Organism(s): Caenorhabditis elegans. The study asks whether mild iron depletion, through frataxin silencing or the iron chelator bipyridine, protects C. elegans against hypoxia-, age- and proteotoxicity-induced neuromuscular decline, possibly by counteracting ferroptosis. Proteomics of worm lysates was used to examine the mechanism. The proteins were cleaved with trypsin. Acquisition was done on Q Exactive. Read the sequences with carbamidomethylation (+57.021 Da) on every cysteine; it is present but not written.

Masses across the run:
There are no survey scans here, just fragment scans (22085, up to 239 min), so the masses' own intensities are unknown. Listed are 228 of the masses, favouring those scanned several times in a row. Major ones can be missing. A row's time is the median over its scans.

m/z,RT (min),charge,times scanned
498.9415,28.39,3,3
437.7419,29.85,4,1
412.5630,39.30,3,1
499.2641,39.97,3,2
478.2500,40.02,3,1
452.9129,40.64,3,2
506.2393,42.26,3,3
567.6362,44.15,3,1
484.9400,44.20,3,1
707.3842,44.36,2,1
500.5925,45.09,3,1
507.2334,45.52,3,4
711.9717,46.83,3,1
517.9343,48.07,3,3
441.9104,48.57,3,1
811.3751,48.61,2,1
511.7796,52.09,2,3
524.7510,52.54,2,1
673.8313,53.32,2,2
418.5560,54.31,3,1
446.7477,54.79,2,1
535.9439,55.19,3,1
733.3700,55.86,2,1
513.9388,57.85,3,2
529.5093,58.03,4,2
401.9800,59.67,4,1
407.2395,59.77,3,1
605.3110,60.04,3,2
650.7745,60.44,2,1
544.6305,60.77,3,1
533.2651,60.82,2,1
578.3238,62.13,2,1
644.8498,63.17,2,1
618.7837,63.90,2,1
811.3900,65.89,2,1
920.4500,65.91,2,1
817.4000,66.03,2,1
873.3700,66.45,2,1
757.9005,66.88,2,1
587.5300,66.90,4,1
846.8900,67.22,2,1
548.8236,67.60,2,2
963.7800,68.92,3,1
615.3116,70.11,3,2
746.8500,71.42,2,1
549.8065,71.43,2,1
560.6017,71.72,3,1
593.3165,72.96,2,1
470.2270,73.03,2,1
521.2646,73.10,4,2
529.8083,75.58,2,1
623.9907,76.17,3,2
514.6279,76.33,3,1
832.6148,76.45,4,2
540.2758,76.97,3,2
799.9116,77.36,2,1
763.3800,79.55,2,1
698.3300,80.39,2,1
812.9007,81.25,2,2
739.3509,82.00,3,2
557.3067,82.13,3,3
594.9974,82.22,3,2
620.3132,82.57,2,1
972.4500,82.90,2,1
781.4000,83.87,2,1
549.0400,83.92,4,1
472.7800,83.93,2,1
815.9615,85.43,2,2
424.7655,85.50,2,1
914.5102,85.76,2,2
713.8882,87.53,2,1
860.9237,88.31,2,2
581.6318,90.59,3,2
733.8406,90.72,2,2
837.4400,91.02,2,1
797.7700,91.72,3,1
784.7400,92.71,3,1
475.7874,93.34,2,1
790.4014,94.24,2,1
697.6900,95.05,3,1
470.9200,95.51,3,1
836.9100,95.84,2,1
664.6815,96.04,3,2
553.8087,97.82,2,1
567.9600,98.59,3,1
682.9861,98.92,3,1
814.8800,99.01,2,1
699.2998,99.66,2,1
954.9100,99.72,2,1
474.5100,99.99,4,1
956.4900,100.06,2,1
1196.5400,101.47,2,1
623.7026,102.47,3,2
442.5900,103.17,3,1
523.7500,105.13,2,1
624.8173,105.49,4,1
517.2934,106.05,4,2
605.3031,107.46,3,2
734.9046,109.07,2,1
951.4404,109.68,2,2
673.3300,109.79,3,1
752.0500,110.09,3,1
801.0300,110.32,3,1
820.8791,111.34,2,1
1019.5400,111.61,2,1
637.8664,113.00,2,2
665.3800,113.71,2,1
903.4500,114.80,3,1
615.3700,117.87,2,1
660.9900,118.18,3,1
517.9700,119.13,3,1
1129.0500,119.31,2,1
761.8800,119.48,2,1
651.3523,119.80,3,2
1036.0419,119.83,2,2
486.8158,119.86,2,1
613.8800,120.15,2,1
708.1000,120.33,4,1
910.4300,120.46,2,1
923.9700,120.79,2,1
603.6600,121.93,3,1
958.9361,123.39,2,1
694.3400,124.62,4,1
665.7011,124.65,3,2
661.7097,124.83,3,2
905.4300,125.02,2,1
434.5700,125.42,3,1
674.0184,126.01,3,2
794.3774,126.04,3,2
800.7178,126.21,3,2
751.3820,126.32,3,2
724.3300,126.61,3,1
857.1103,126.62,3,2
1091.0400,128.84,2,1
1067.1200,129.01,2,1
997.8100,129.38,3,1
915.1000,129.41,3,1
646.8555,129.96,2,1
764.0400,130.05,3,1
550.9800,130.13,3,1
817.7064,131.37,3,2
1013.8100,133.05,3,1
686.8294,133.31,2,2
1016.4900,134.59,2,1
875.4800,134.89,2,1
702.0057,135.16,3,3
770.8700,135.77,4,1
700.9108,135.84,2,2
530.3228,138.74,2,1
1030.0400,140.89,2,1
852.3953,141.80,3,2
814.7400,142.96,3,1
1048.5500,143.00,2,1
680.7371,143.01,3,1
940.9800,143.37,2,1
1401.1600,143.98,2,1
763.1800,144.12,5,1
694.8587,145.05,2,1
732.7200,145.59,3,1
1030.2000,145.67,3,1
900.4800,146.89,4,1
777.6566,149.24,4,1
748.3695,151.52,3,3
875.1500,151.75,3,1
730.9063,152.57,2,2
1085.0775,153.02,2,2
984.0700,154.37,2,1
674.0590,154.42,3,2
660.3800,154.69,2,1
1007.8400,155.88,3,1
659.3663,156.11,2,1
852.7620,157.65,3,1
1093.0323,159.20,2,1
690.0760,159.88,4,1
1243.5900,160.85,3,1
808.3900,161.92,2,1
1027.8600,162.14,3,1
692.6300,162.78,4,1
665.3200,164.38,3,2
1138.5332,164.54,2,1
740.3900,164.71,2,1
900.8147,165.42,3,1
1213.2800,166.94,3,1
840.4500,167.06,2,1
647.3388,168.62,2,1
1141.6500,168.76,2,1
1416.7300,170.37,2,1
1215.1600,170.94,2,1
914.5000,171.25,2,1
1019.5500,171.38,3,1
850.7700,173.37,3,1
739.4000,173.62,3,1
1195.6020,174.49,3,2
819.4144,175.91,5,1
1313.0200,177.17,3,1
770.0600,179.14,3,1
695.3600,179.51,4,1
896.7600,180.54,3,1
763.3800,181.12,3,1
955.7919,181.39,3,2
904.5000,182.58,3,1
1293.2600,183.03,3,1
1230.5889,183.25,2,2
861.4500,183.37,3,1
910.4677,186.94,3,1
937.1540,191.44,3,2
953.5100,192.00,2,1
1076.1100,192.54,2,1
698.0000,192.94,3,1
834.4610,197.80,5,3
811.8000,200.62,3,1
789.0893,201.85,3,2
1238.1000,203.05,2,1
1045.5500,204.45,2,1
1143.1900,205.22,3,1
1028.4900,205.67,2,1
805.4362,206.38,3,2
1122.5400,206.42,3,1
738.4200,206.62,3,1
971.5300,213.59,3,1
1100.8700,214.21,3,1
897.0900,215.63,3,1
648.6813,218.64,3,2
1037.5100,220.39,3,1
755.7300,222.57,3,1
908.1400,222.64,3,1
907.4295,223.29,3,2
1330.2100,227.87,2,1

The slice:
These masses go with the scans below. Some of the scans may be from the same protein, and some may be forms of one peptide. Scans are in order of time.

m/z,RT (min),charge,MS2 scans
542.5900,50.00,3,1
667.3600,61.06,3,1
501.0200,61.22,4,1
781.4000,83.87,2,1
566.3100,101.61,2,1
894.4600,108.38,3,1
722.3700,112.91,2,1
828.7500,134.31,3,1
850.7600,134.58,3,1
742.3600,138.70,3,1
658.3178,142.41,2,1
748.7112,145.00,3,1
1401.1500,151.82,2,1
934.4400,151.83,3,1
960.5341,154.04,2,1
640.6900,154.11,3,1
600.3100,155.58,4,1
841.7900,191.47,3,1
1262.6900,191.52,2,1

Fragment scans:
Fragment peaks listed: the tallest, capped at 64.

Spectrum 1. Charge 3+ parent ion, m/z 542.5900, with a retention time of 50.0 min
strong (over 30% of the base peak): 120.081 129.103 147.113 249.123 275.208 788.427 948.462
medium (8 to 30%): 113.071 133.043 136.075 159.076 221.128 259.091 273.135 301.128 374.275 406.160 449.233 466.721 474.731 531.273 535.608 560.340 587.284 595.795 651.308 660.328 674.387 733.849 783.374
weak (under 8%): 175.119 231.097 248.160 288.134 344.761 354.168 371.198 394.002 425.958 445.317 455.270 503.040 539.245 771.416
Annotation:
- 147.113: y(1)
- 275.208: y(2)
- 374.275: y(3)
- 445.317: y(4)
- 560.340: y(5)
- 674.387: y(6)
- 788.427: y(7)
- 948.462: y(8)
- 474.731: y(8)^2
- 531.273: y(9)^2
- 595.795: y(10)^2
- 733.849: y(12)^2
- 159.076: b(2)
- 129.103: y(1)-H2O
- 587.284: y(10)-NH3^2
- 651.308: y(11)-H2O^2
- 288.134: b(3)-H2O
- 221.128: int TF-CO
- 231.097: int EE-CO
- 249.123: int TF
- 259.091: int EE
- 406.160: int FEE
- 120.081: immonium F
- 133.043: immonium C(cam)
Peptide call: GTFEELCNNDAVKK selected as M+1 0.99
Source protein: Long-chain-fatty-acid--CoA ligase (acs-13, Q9N302)

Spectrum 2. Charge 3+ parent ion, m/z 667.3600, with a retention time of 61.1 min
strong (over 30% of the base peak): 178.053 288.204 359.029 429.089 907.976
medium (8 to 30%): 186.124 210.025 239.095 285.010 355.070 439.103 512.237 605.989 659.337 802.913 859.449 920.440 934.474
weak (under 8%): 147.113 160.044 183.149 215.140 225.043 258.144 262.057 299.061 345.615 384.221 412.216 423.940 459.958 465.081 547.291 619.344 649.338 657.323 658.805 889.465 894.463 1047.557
Annotation:
- 147.113: y(1)
- 619.344: y(6)
- 934.474: y(9)
- 1047.557: y(10)
- 802.913: y(15)^2
- 859.449: y(16)^2
- 907.976: y(17)^2
- 186.124: b(2)
- 258.144: y(2)-NH3
- 512.237: int PLADD
Peptide call: GKPLADDQKLSDLGLSSQK 0.90
Source protein: Probable very-long-chain enoyl-CoA reductase art-1 (art-1, Q9N5Y2)

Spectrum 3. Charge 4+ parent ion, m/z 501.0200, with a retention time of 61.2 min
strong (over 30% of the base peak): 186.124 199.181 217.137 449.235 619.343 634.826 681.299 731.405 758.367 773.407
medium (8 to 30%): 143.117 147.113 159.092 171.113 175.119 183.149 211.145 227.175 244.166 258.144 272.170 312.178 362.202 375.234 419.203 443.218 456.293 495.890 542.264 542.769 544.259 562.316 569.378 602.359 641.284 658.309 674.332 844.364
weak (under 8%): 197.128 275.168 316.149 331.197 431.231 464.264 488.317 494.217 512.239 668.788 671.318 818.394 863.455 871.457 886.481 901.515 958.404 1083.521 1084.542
Annotation:
- 147.113: y(1)
- 275.168: y(2)
- 362.202: y(3)
- 449.235: y(4)
- 562.316: y(5)
- 619.343: y(6)
- 186.124: b(2)
- 634.826: b(12)^2
- 863.455: b(17)^2
- 258.144: y(2)-NH3
- 431.231: y(4)-H2O
- 316.149: int LSD
Peptide call: GKPLADDQKLSDLGLSSQK selected as M+1 0.90
Source protein: Probable very-long-chain enoyl-CoA reductase art-1 (art-1, Q9N5Y2)

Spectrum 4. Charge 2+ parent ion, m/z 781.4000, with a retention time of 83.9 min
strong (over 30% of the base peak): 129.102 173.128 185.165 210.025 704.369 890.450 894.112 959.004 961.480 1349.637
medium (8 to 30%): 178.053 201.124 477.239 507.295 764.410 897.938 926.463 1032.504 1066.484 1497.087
Annotation:
- 477.239: y(4)
- 704.369: y(6)
- 890.450: y(7)
- 961.480: y(8)
- 1032.504: y(9)
- 1349.637: y(12)
- 185.165: a(2)
Peptide call: VITDTAAWVQSQSR 0.90
Source protein: Long-chain-fatty-acid--CoA ligase (acs-13, Q9N302)

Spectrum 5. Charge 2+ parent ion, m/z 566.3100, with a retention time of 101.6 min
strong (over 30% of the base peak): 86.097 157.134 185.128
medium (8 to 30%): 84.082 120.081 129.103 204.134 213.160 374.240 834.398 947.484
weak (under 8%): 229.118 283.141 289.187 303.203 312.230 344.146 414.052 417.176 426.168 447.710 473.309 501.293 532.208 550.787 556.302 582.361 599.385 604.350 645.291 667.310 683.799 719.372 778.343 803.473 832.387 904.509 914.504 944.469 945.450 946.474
Annotation:
- 204.134: y(2)
- 303.203: y(3)
- 374.240: y(4)
- 473.309: y(5)
- 604.350: y(6)
- 719.372: y(7)
- 834.398: y(8)
- 947.484: y(9)
- 185.128: b(2)
- 129.103: y(1)-H2O
- 157.134: a(2)
- 229.118: int LD
- 344.146: int LDD
- 84.082: immonium K-NH3
- 86.097: immonium L/I
Peptide call: AILDDMVAVGK 0.99
Source protein: Long-chain-fatty-acid--CoA ligase (acs-13, Q9N302)

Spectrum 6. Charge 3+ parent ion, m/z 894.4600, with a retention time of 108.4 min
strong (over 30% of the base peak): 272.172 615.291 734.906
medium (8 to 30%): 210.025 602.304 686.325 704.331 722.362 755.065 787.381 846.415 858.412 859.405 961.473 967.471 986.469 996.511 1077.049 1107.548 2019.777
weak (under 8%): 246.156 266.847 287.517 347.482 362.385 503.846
Annotation:
- 272.172: y(2)
- 615.291: y(5)
- 686.325: y(6)
- 787.381: y(7)
- 858.412: y(8)
- 986.469: y(9)
- 1077.049: y(20)^2
Peptide call: ASKIEPGSPQPIYLDVQATAPMDPR 0.90
Source protein: cysteine desulfurase (nfs-1, O61741)

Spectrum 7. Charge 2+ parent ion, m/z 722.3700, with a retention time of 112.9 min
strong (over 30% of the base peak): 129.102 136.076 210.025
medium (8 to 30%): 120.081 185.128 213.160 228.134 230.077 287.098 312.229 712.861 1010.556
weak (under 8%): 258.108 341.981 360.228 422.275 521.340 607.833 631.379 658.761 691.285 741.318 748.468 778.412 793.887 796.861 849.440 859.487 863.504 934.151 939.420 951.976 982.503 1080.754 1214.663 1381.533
Annotation:
- 422.275: y(3)
- 521.340: y(4)
- 748.468: y(6)
- 863.504: y(7)
- 1010.556: y(8)
- 1214.663: y(10)
- 607.833: y(10)^2
- 230.077: b(2)
- 287.098: b(3)
- 129.102: y(1)-H2O
- 360.228: int LVF
- 120.081: immonium F
Peptide call: NDGFFDNLVFKK 0.99
Source protein: Long-chain-fatty-acid--CoA ligase (acs-13, Q9N302)

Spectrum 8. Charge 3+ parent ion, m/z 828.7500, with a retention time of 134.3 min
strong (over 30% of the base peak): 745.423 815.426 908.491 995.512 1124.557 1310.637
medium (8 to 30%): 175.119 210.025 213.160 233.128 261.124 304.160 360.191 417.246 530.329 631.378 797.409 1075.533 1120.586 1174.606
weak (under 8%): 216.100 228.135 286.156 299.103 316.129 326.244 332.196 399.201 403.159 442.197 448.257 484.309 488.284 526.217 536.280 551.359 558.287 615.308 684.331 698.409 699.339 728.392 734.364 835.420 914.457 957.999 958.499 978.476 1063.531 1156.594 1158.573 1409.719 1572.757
Annotation:
- 175.119: y(1)
- 304.160: y(2)
- 417.246: y(3)
- 530.329: y(4)
- 631.378: y(5)
- 745.423: y(6)
- 908.491: y(7)
- 995.512: y(8)
- 1124.557: y(9)
- 1310.637: y(10)
- 1409.719: y(11)
- 1572.757: y(12)
- 835.420: y(13)^2
- 558.287: b(5)
- 615.308: b(6)
- 815.426: b(8)
- 1075.533: b(10)
- 1174.606: b(11)
- 286.156: y(2)-H2O
- 728.392: y(6)-NH3
- 978.476: y(8)-NH3
- 684.331: b(7)-H2O
- 797.409: b(8)-H2O
- 1156.594: b(11)-H2O
- 233.128: int PY-CO
- 261.124: int PY
- 316.129: int WE
- 360.191: int PYV
- 403.159: int WES
Peptide call: VKQSDGSIPYVWESYNTILER 0.99
Source protein: Long-chain-fatty-acid--CoA ligase (acs-13, Q9N302)

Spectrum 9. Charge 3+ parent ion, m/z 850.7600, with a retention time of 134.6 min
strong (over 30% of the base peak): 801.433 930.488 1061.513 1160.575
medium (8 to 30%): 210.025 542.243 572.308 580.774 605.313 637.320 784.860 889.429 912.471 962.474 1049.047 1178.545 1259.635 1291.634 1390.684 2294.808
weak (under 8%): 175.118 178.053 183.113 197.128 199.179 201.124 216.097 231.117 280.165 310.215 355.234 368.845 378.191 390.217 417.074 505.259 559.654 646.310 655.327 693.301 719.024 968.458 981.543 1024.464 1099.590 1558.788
Annotation:
- 605.313: y(5)
- 801.433: y(7)
- 930.488: y(8)
- 1061.513: y(9)
- 1160.575: y(10)
- 1259.635: y(11)
- 693.301: b(5)
- 1178.545: b(10)
- 1291.634: b(11)
- 646.310: b(11)^2
- 1390.684: b(12)
- 912.471: y(8)-H2O
- 580.774: b(10)-H2O^2
- 637.320: b(11)-H2O^2
- 183.113: int SL-H2O
- 197.128: int PV
- 201.124: int SL
- 231.117: int VM
- 542.243: int PVTDE
- 655.327: int PVTDEL
Peptide call: FKEQCPSLSTLVVMEPVTDELK 0.90
Source protein: Long-chain-fatty-acid--CoA ligase (acs-13, Q9N302)

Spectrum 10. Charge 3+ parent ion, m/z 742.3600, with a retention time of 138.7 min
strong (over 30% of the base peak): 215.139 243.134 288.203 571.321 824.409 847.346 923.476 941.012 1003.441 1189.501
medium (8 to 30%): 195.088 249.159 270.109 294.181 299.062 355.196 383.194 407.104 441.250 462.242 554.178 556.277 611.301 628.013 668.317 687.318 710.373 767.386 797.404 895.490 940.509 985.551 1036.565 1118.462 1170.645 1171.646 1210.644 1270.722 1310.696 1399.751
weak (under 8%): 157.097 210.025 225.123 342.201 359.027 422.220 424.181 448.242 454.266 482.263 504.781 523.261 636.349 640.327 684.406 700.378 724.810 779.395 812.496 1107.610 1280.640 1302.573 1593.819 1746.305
Annotation:
- 294.181: y(2)
- 441.250: y(3)
- 556.277: y(4)
- 687.318: y(5)
- 847.346: y(6)
- 424.181: y(6)^2
- 1003.441: y(8)
- 1118.462: y(9)
- 1189.501: y(10)
- 1302.573: y(11)
- 157.097: b(2)
- 710.373: b(7)
- 824.409: b(8)
- 923.476: b(9)
- 462.242: b(9)^2
- 1036.565: b(10)
- 1107.610: b(11)
- 640.327: b(13)^2
- 215.139: int LT
- 407.104: int CMD
- 554.178: int CMDF
Peptide call: GVMLTHANVIADGVCMDFFK 0.99
Source protein: Long-chain-fatty-acid--CoA ligase (acs-13, Q9N302)

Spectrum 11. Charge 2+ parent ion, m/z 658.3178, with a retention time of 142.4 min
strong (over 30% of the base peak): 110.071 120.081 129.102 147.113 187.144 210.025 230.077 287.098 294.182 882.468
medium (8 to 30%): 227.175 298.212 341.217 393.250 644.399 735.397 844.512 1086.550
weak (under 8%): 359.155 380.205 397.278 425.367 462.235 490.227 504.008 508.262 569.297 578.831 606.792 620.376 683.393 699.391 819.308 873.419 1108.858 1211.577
Relative to scan 7, the neutral mass is about 128.10 Da lighter. Shared peaks include scan 7's b(2) and b(3). Shifted by that mass: that scan's y(6) to 620.376 (y(5) here), y(7) to 735.397 (y(6) here), y(8) to 882.468 (y(7) here), y(10) to 1086.550 (y(9) here).
Annotation:
- 147.113: y(1)
- 294.182: y(2)
- 393.250: y(3)
- 620.376: y(5)
- 735.397: y(6)
- 882.468: y(7)
- 1086.550: y(9)
- 230.077: b(2)
- 287.098: b(3)
- 129.102: y(1)-H2O
- 490.227: int FDNL
- 120.081: immonium F
Peptide call: NDGFFDNLVFK 0.99
Source protein: Long-chain-fatty-acid--CoA ligase (acs-13, Q9N302)

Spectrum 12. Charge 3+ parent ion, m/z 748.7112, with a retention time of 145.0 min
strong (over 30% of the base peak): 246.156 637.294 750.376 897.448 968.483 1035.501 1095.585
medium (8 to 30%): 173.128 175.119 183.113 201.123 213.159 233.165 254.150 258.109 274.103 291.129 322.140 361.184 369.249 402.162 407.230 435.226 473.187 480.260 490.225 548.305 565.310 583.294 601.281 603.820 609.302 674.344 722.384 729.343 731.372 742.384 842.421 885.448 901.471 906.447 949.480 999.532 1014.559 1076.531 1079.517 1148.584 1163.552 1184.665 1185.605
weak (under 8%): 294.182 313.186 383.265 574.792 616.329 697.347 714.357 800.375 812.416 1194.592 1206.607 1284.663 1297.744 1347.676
Annotation:
- 175.119: y(1)
- 246.156: y(2)
- 361.184: y(3)
- 490.225: y(4)
- 637.294: y(5)
- 750.376: y(6)
- 897.448: y(7)
- 968.483: y(8)
- 201.123: b(2)
- 435.226: b(4)
- 548.305: b(5)
- 906.447: b(8)
- 1035.501: b(9)
- 1148.584: b(10)
- 574.792: b(10)^2
- 1347.676: b(12)
- 674.344: b(12)^2
- 1079.517: y(9)-NH3
- 183.113: b(2)-H2O
- 254.150: b(3)-H2O
- 173.128: a(2)
- 407.230: a(4)
- 313.186: int LQA
- 322.140: int SAY
- 473.187: int DDEL
Peptide call: ISAYLKDDELQAFLFEDAR 0.99
Source protein: Long-chain-fatty-acid--CoA ligase (acs-13, Q9N302)

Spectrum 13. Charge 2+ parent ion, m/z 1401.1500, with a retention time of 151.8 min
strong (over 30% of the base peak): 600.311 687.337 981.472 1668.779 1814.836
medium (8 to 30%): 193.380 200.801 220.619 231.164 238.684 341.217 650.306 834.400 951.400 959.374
Annotation:
- 600.311: y(5)
- 687.337: y(6)
- 834.400: y(7)
- 981.472: y(8)
- 1814.836: y(15)
Peptide call: NCVNGQEAIFICENGLFFSPEQAR selected as M+1 0.40 / NCVN[+0.9840]GQEAIFICENGLFFSPEQAR 0.15 / anything else 0.45
Source protein: Chondroitin proteoglycan 1 (cpg-1, Q17802), if the peptide is right

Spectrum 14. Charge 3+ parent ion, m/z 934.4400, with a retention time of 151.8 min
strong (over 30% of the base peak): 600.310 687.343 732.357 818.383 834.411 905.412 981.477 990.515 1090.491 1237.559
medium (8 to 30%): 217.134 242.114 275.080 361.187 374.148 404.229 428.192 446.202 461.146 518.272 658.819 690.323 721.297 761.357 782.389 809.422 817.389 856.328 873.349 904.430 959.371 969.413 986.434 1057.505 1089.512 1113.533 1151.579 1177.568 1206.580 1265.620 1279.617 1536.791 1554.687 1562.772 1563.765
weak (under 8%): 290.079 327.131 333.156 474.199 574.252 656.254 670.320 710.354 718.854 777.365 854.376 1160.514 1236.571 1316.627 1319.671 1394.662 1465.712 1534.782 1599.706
Annotation:
- 600.310: y(5)
- 687.343: y(6)
- 834.411: y(7)
- 981.477: y(8)
- 1151.579: y(10)
- 1265.620: y(11)
- 1394.662: y(12)
- 1554.687: y(13)
- 275.080: b(2)
- 374.148: b(3)
- 873.349: b(8)
- 986.434: b(9)
- 670.320: y(6)-NH3
- 817.389: y(7)-NH3
- 856.328: b(8)-NH3
- 969.413: b(9)-NH3
- 461.146: int CENG
Peptide call: NCVNGQEAIFICENGLFFSPEQAR selected as M+1 0.99
Source protein: Chondroitin proteoglycan 1 (cpg-1, Q17802)

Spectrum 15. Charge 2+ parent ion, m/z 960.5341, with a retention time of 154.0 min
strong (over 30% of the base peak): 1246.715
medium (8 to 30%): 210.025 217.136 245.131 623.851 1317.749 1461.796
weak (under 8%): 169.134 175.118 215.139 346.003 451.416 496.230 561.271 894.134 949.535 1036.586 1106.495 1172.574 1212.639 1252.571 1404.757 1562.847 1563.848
Annotation:
- 175.118: y(1)
- 949.535: y(8)
- 1036.586: y(9)
- 1246.715: y(11)
- 623.851: y(11)^2
- 1317.749: y(12)
- 1404.757: y(13)
- 1461.796: y(14)
- 1562.847: y(15)
- 245.131: b(2)
- 217.136: a(2)
- 215.139: int IT
- 1563.848: y(15) 13C
Peptide call: LMITGSAPLSTNVLTFVR 0.99
Source protein: Long-chain-fatty-acid--CoA ligase (acs-13, Q9N302)

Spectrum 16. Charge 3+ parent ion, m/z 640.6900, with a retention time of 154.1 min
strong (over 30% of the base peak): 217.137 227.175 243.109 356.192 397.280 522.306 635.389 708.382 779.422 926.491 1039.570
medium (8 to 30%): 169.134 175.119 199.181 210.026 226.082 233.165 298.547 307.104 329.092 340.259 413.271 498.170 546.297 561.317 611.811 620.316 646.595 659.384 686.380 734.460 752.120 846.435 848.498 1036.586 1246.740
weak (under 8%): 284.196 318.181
Annotation:
- 175.119: y(1)
- 522.306: y(4)
- 635.389: y(5)
- 734.460: y(6)
- 848.498: y(7)
- 1036.586: y(9)
- 659.384: y(12)^2
- 217.137: a(2)
Peptide call: LMITGSAPLSTNVLTFVR 0.90
Source protein: Long-chain-fatty-acid--CoA ligase (acs-13, Q9N302)

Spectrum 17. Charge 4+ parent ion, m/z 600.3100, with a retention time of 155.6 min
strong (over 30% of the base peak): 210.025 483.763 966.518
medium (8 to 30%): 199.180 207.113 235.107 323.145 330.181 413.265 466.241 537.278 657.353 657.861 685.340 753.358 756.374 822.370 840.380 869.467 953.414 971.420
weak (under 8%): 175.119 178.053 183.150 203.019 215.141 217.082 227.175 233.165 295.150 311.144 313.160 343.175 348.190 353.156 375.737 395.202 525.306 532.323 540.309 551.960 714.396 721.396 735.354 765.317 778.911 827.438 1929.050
Annotation:
- 175.119: y(1)
- 685.340: y(5)
- 343.175: y(5)^2
- 756.374: y(6)
- 869.467: y(7)
- 966.518: y(8)
- 483.763: y(8)^2
- 540.309: y(9)^2
- 657.353: y(11)^2
- 395.202: b(4)
- 466.241: b(5)
- 537.278: b(6)
- 753.358: b(8)
- 840.380: b(9)
- 971.420: b(10)
- 822.370: b(9)-H2O
- 953.414: b(10)-H2O
- 207.113: int SF-CO
- 217.082: int TD
- 235.107: int SF
- 330.181: int ISF-H2O
- 348.190: int ISF
Peptide call: HSGIAATDSMISFLPLAHMLER selected as M+1 0.99
Source protein: Long-chain-fatty-acid--CoA ligase (acs-13, Q9N302)

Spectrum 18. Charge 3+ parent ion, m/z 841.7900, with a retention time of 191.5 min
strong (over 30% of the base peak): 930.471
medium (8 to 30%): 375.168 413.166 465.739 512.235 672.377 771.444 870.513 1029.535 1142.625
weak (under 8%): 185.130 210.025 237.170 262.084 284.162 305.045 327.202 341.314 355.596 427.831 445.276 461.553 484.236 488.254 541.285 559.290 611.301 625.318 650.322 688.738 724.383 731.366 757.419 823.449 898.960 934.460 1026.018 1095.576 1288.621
Annotation:
- 445.276: y(4)
- 930.471: y(9)
- 465.739: y(9)^2
- 1029.535: y(10)
- 1142.625: y(11)
- 262.084: b(2)
- 375.168: b(3)
- 488.254: b(4)
- 559.290: b(5)
- 672.377: b(6)
- 771.444: b(7)
- 870.513: b(8)
- 541.285: b(5)-H2O
- 185.130: int IA
- 413.166: int PDAE
- 512.235: int PDAEV
- 625.318: int PDAEVL
Peptide call: TCLIAIVVPDAEVLVPAMADQGIK 0.90
Source protein: Long-chain-fatty-acid--CoA ligase (acs-13, Q9N302)

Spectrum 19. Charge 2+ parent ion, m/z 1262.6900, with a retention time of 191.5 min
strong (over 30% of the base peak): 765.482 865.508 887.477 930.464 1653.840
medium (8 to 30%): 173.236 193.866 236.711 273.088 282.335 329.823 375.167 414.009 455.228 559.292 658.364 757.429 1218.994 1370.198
Annotation:
- 930.464: y(9)
- 1653.840: y(16)
- 375.167: b(3)
- 559.292: b(5)
Peptide call: TCLIAIVVPDAEVLVPAMADQGIK selected as M+1 0.60 / anything else 0.40
Source protein: Long-chain-fatty-acid--CoA ligase (acs-13, Q9N302), if the peptide is right

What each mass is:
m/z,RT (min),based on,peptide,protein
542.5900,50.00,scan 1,GTFEELCNNDAVKK selected as M+1,acs-13
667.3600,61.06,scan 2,GKPLADDQKLSDLGLSSQK,art-1
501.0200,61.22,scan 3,GKPLADDQKLSDLGLSSQK selected as M+1,art-1
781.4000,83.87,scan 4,VITDTAAWVQSQSR,acs-13
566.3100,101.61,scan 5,AILDDMVAVGK,acs-13
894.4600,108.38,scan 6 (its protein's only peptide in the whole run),ASKIEPGSPQPIYLDVQATAPMDPR,nfs-1 (rests on one peptide)
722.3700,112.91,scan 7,NDGFFDNLVFKK,acs-13
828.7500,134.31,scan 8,VKQSDGSIPYVWESYNTILER,acs-13
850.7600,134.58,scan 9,FKEQCPSLSTLVVMEPVTDELK,acs-13
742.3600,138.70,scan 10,GVMLTHANVIADGVCMDFFK,acs-13
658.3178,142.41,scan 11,NDGFFDNLVFK,acs-13
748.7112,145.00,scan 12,ISAYLKDDELQAFLFEDAR,acs-13
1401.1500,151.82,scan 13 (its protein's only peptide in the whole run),NCVNGQEAIFICENGLFFSPEQAR selected as M+1 (only a guess),"cpg-1, if the peptide is right (rests on one peptide)"
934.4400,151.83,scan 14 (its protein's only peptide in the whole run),NCVNGQEAIFICENGLFFSPEQAR selected as M+1,cpg-1 (rests on one peptide)
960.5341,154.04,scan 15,LMITGSAPLSTNVLTFVR,acs-13
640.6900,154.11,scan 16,LMITGSAPLSTNVLTFVR,acs-13
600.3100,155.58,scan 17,HSGIAATDSMISFLPLAHMLER selected as M+1,acs-13
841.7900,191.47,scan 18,TCLIAIVVPDAEVLVPAMADQGIK,acs-13
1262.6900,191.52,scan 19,TCLIAIVVPDAEVLVPAMADQGIK selected as M+1 (uncertain),"acs-13, if the peptide is right"

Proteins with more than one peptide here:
- Scans 1, 4, 5, 7, 8, 9, 10, 11, 12, 15, 16, 17 and 18: 12 peptides of Long-chain-fatty-acid--CoA ligase (acs-13, Q9N302). These scans cover residues 2-15, 91-109, 132-152, 235-256, 308-349, 430-441, 452-469 and 617-665 of its 719 residues. Scan 19 may belong here too.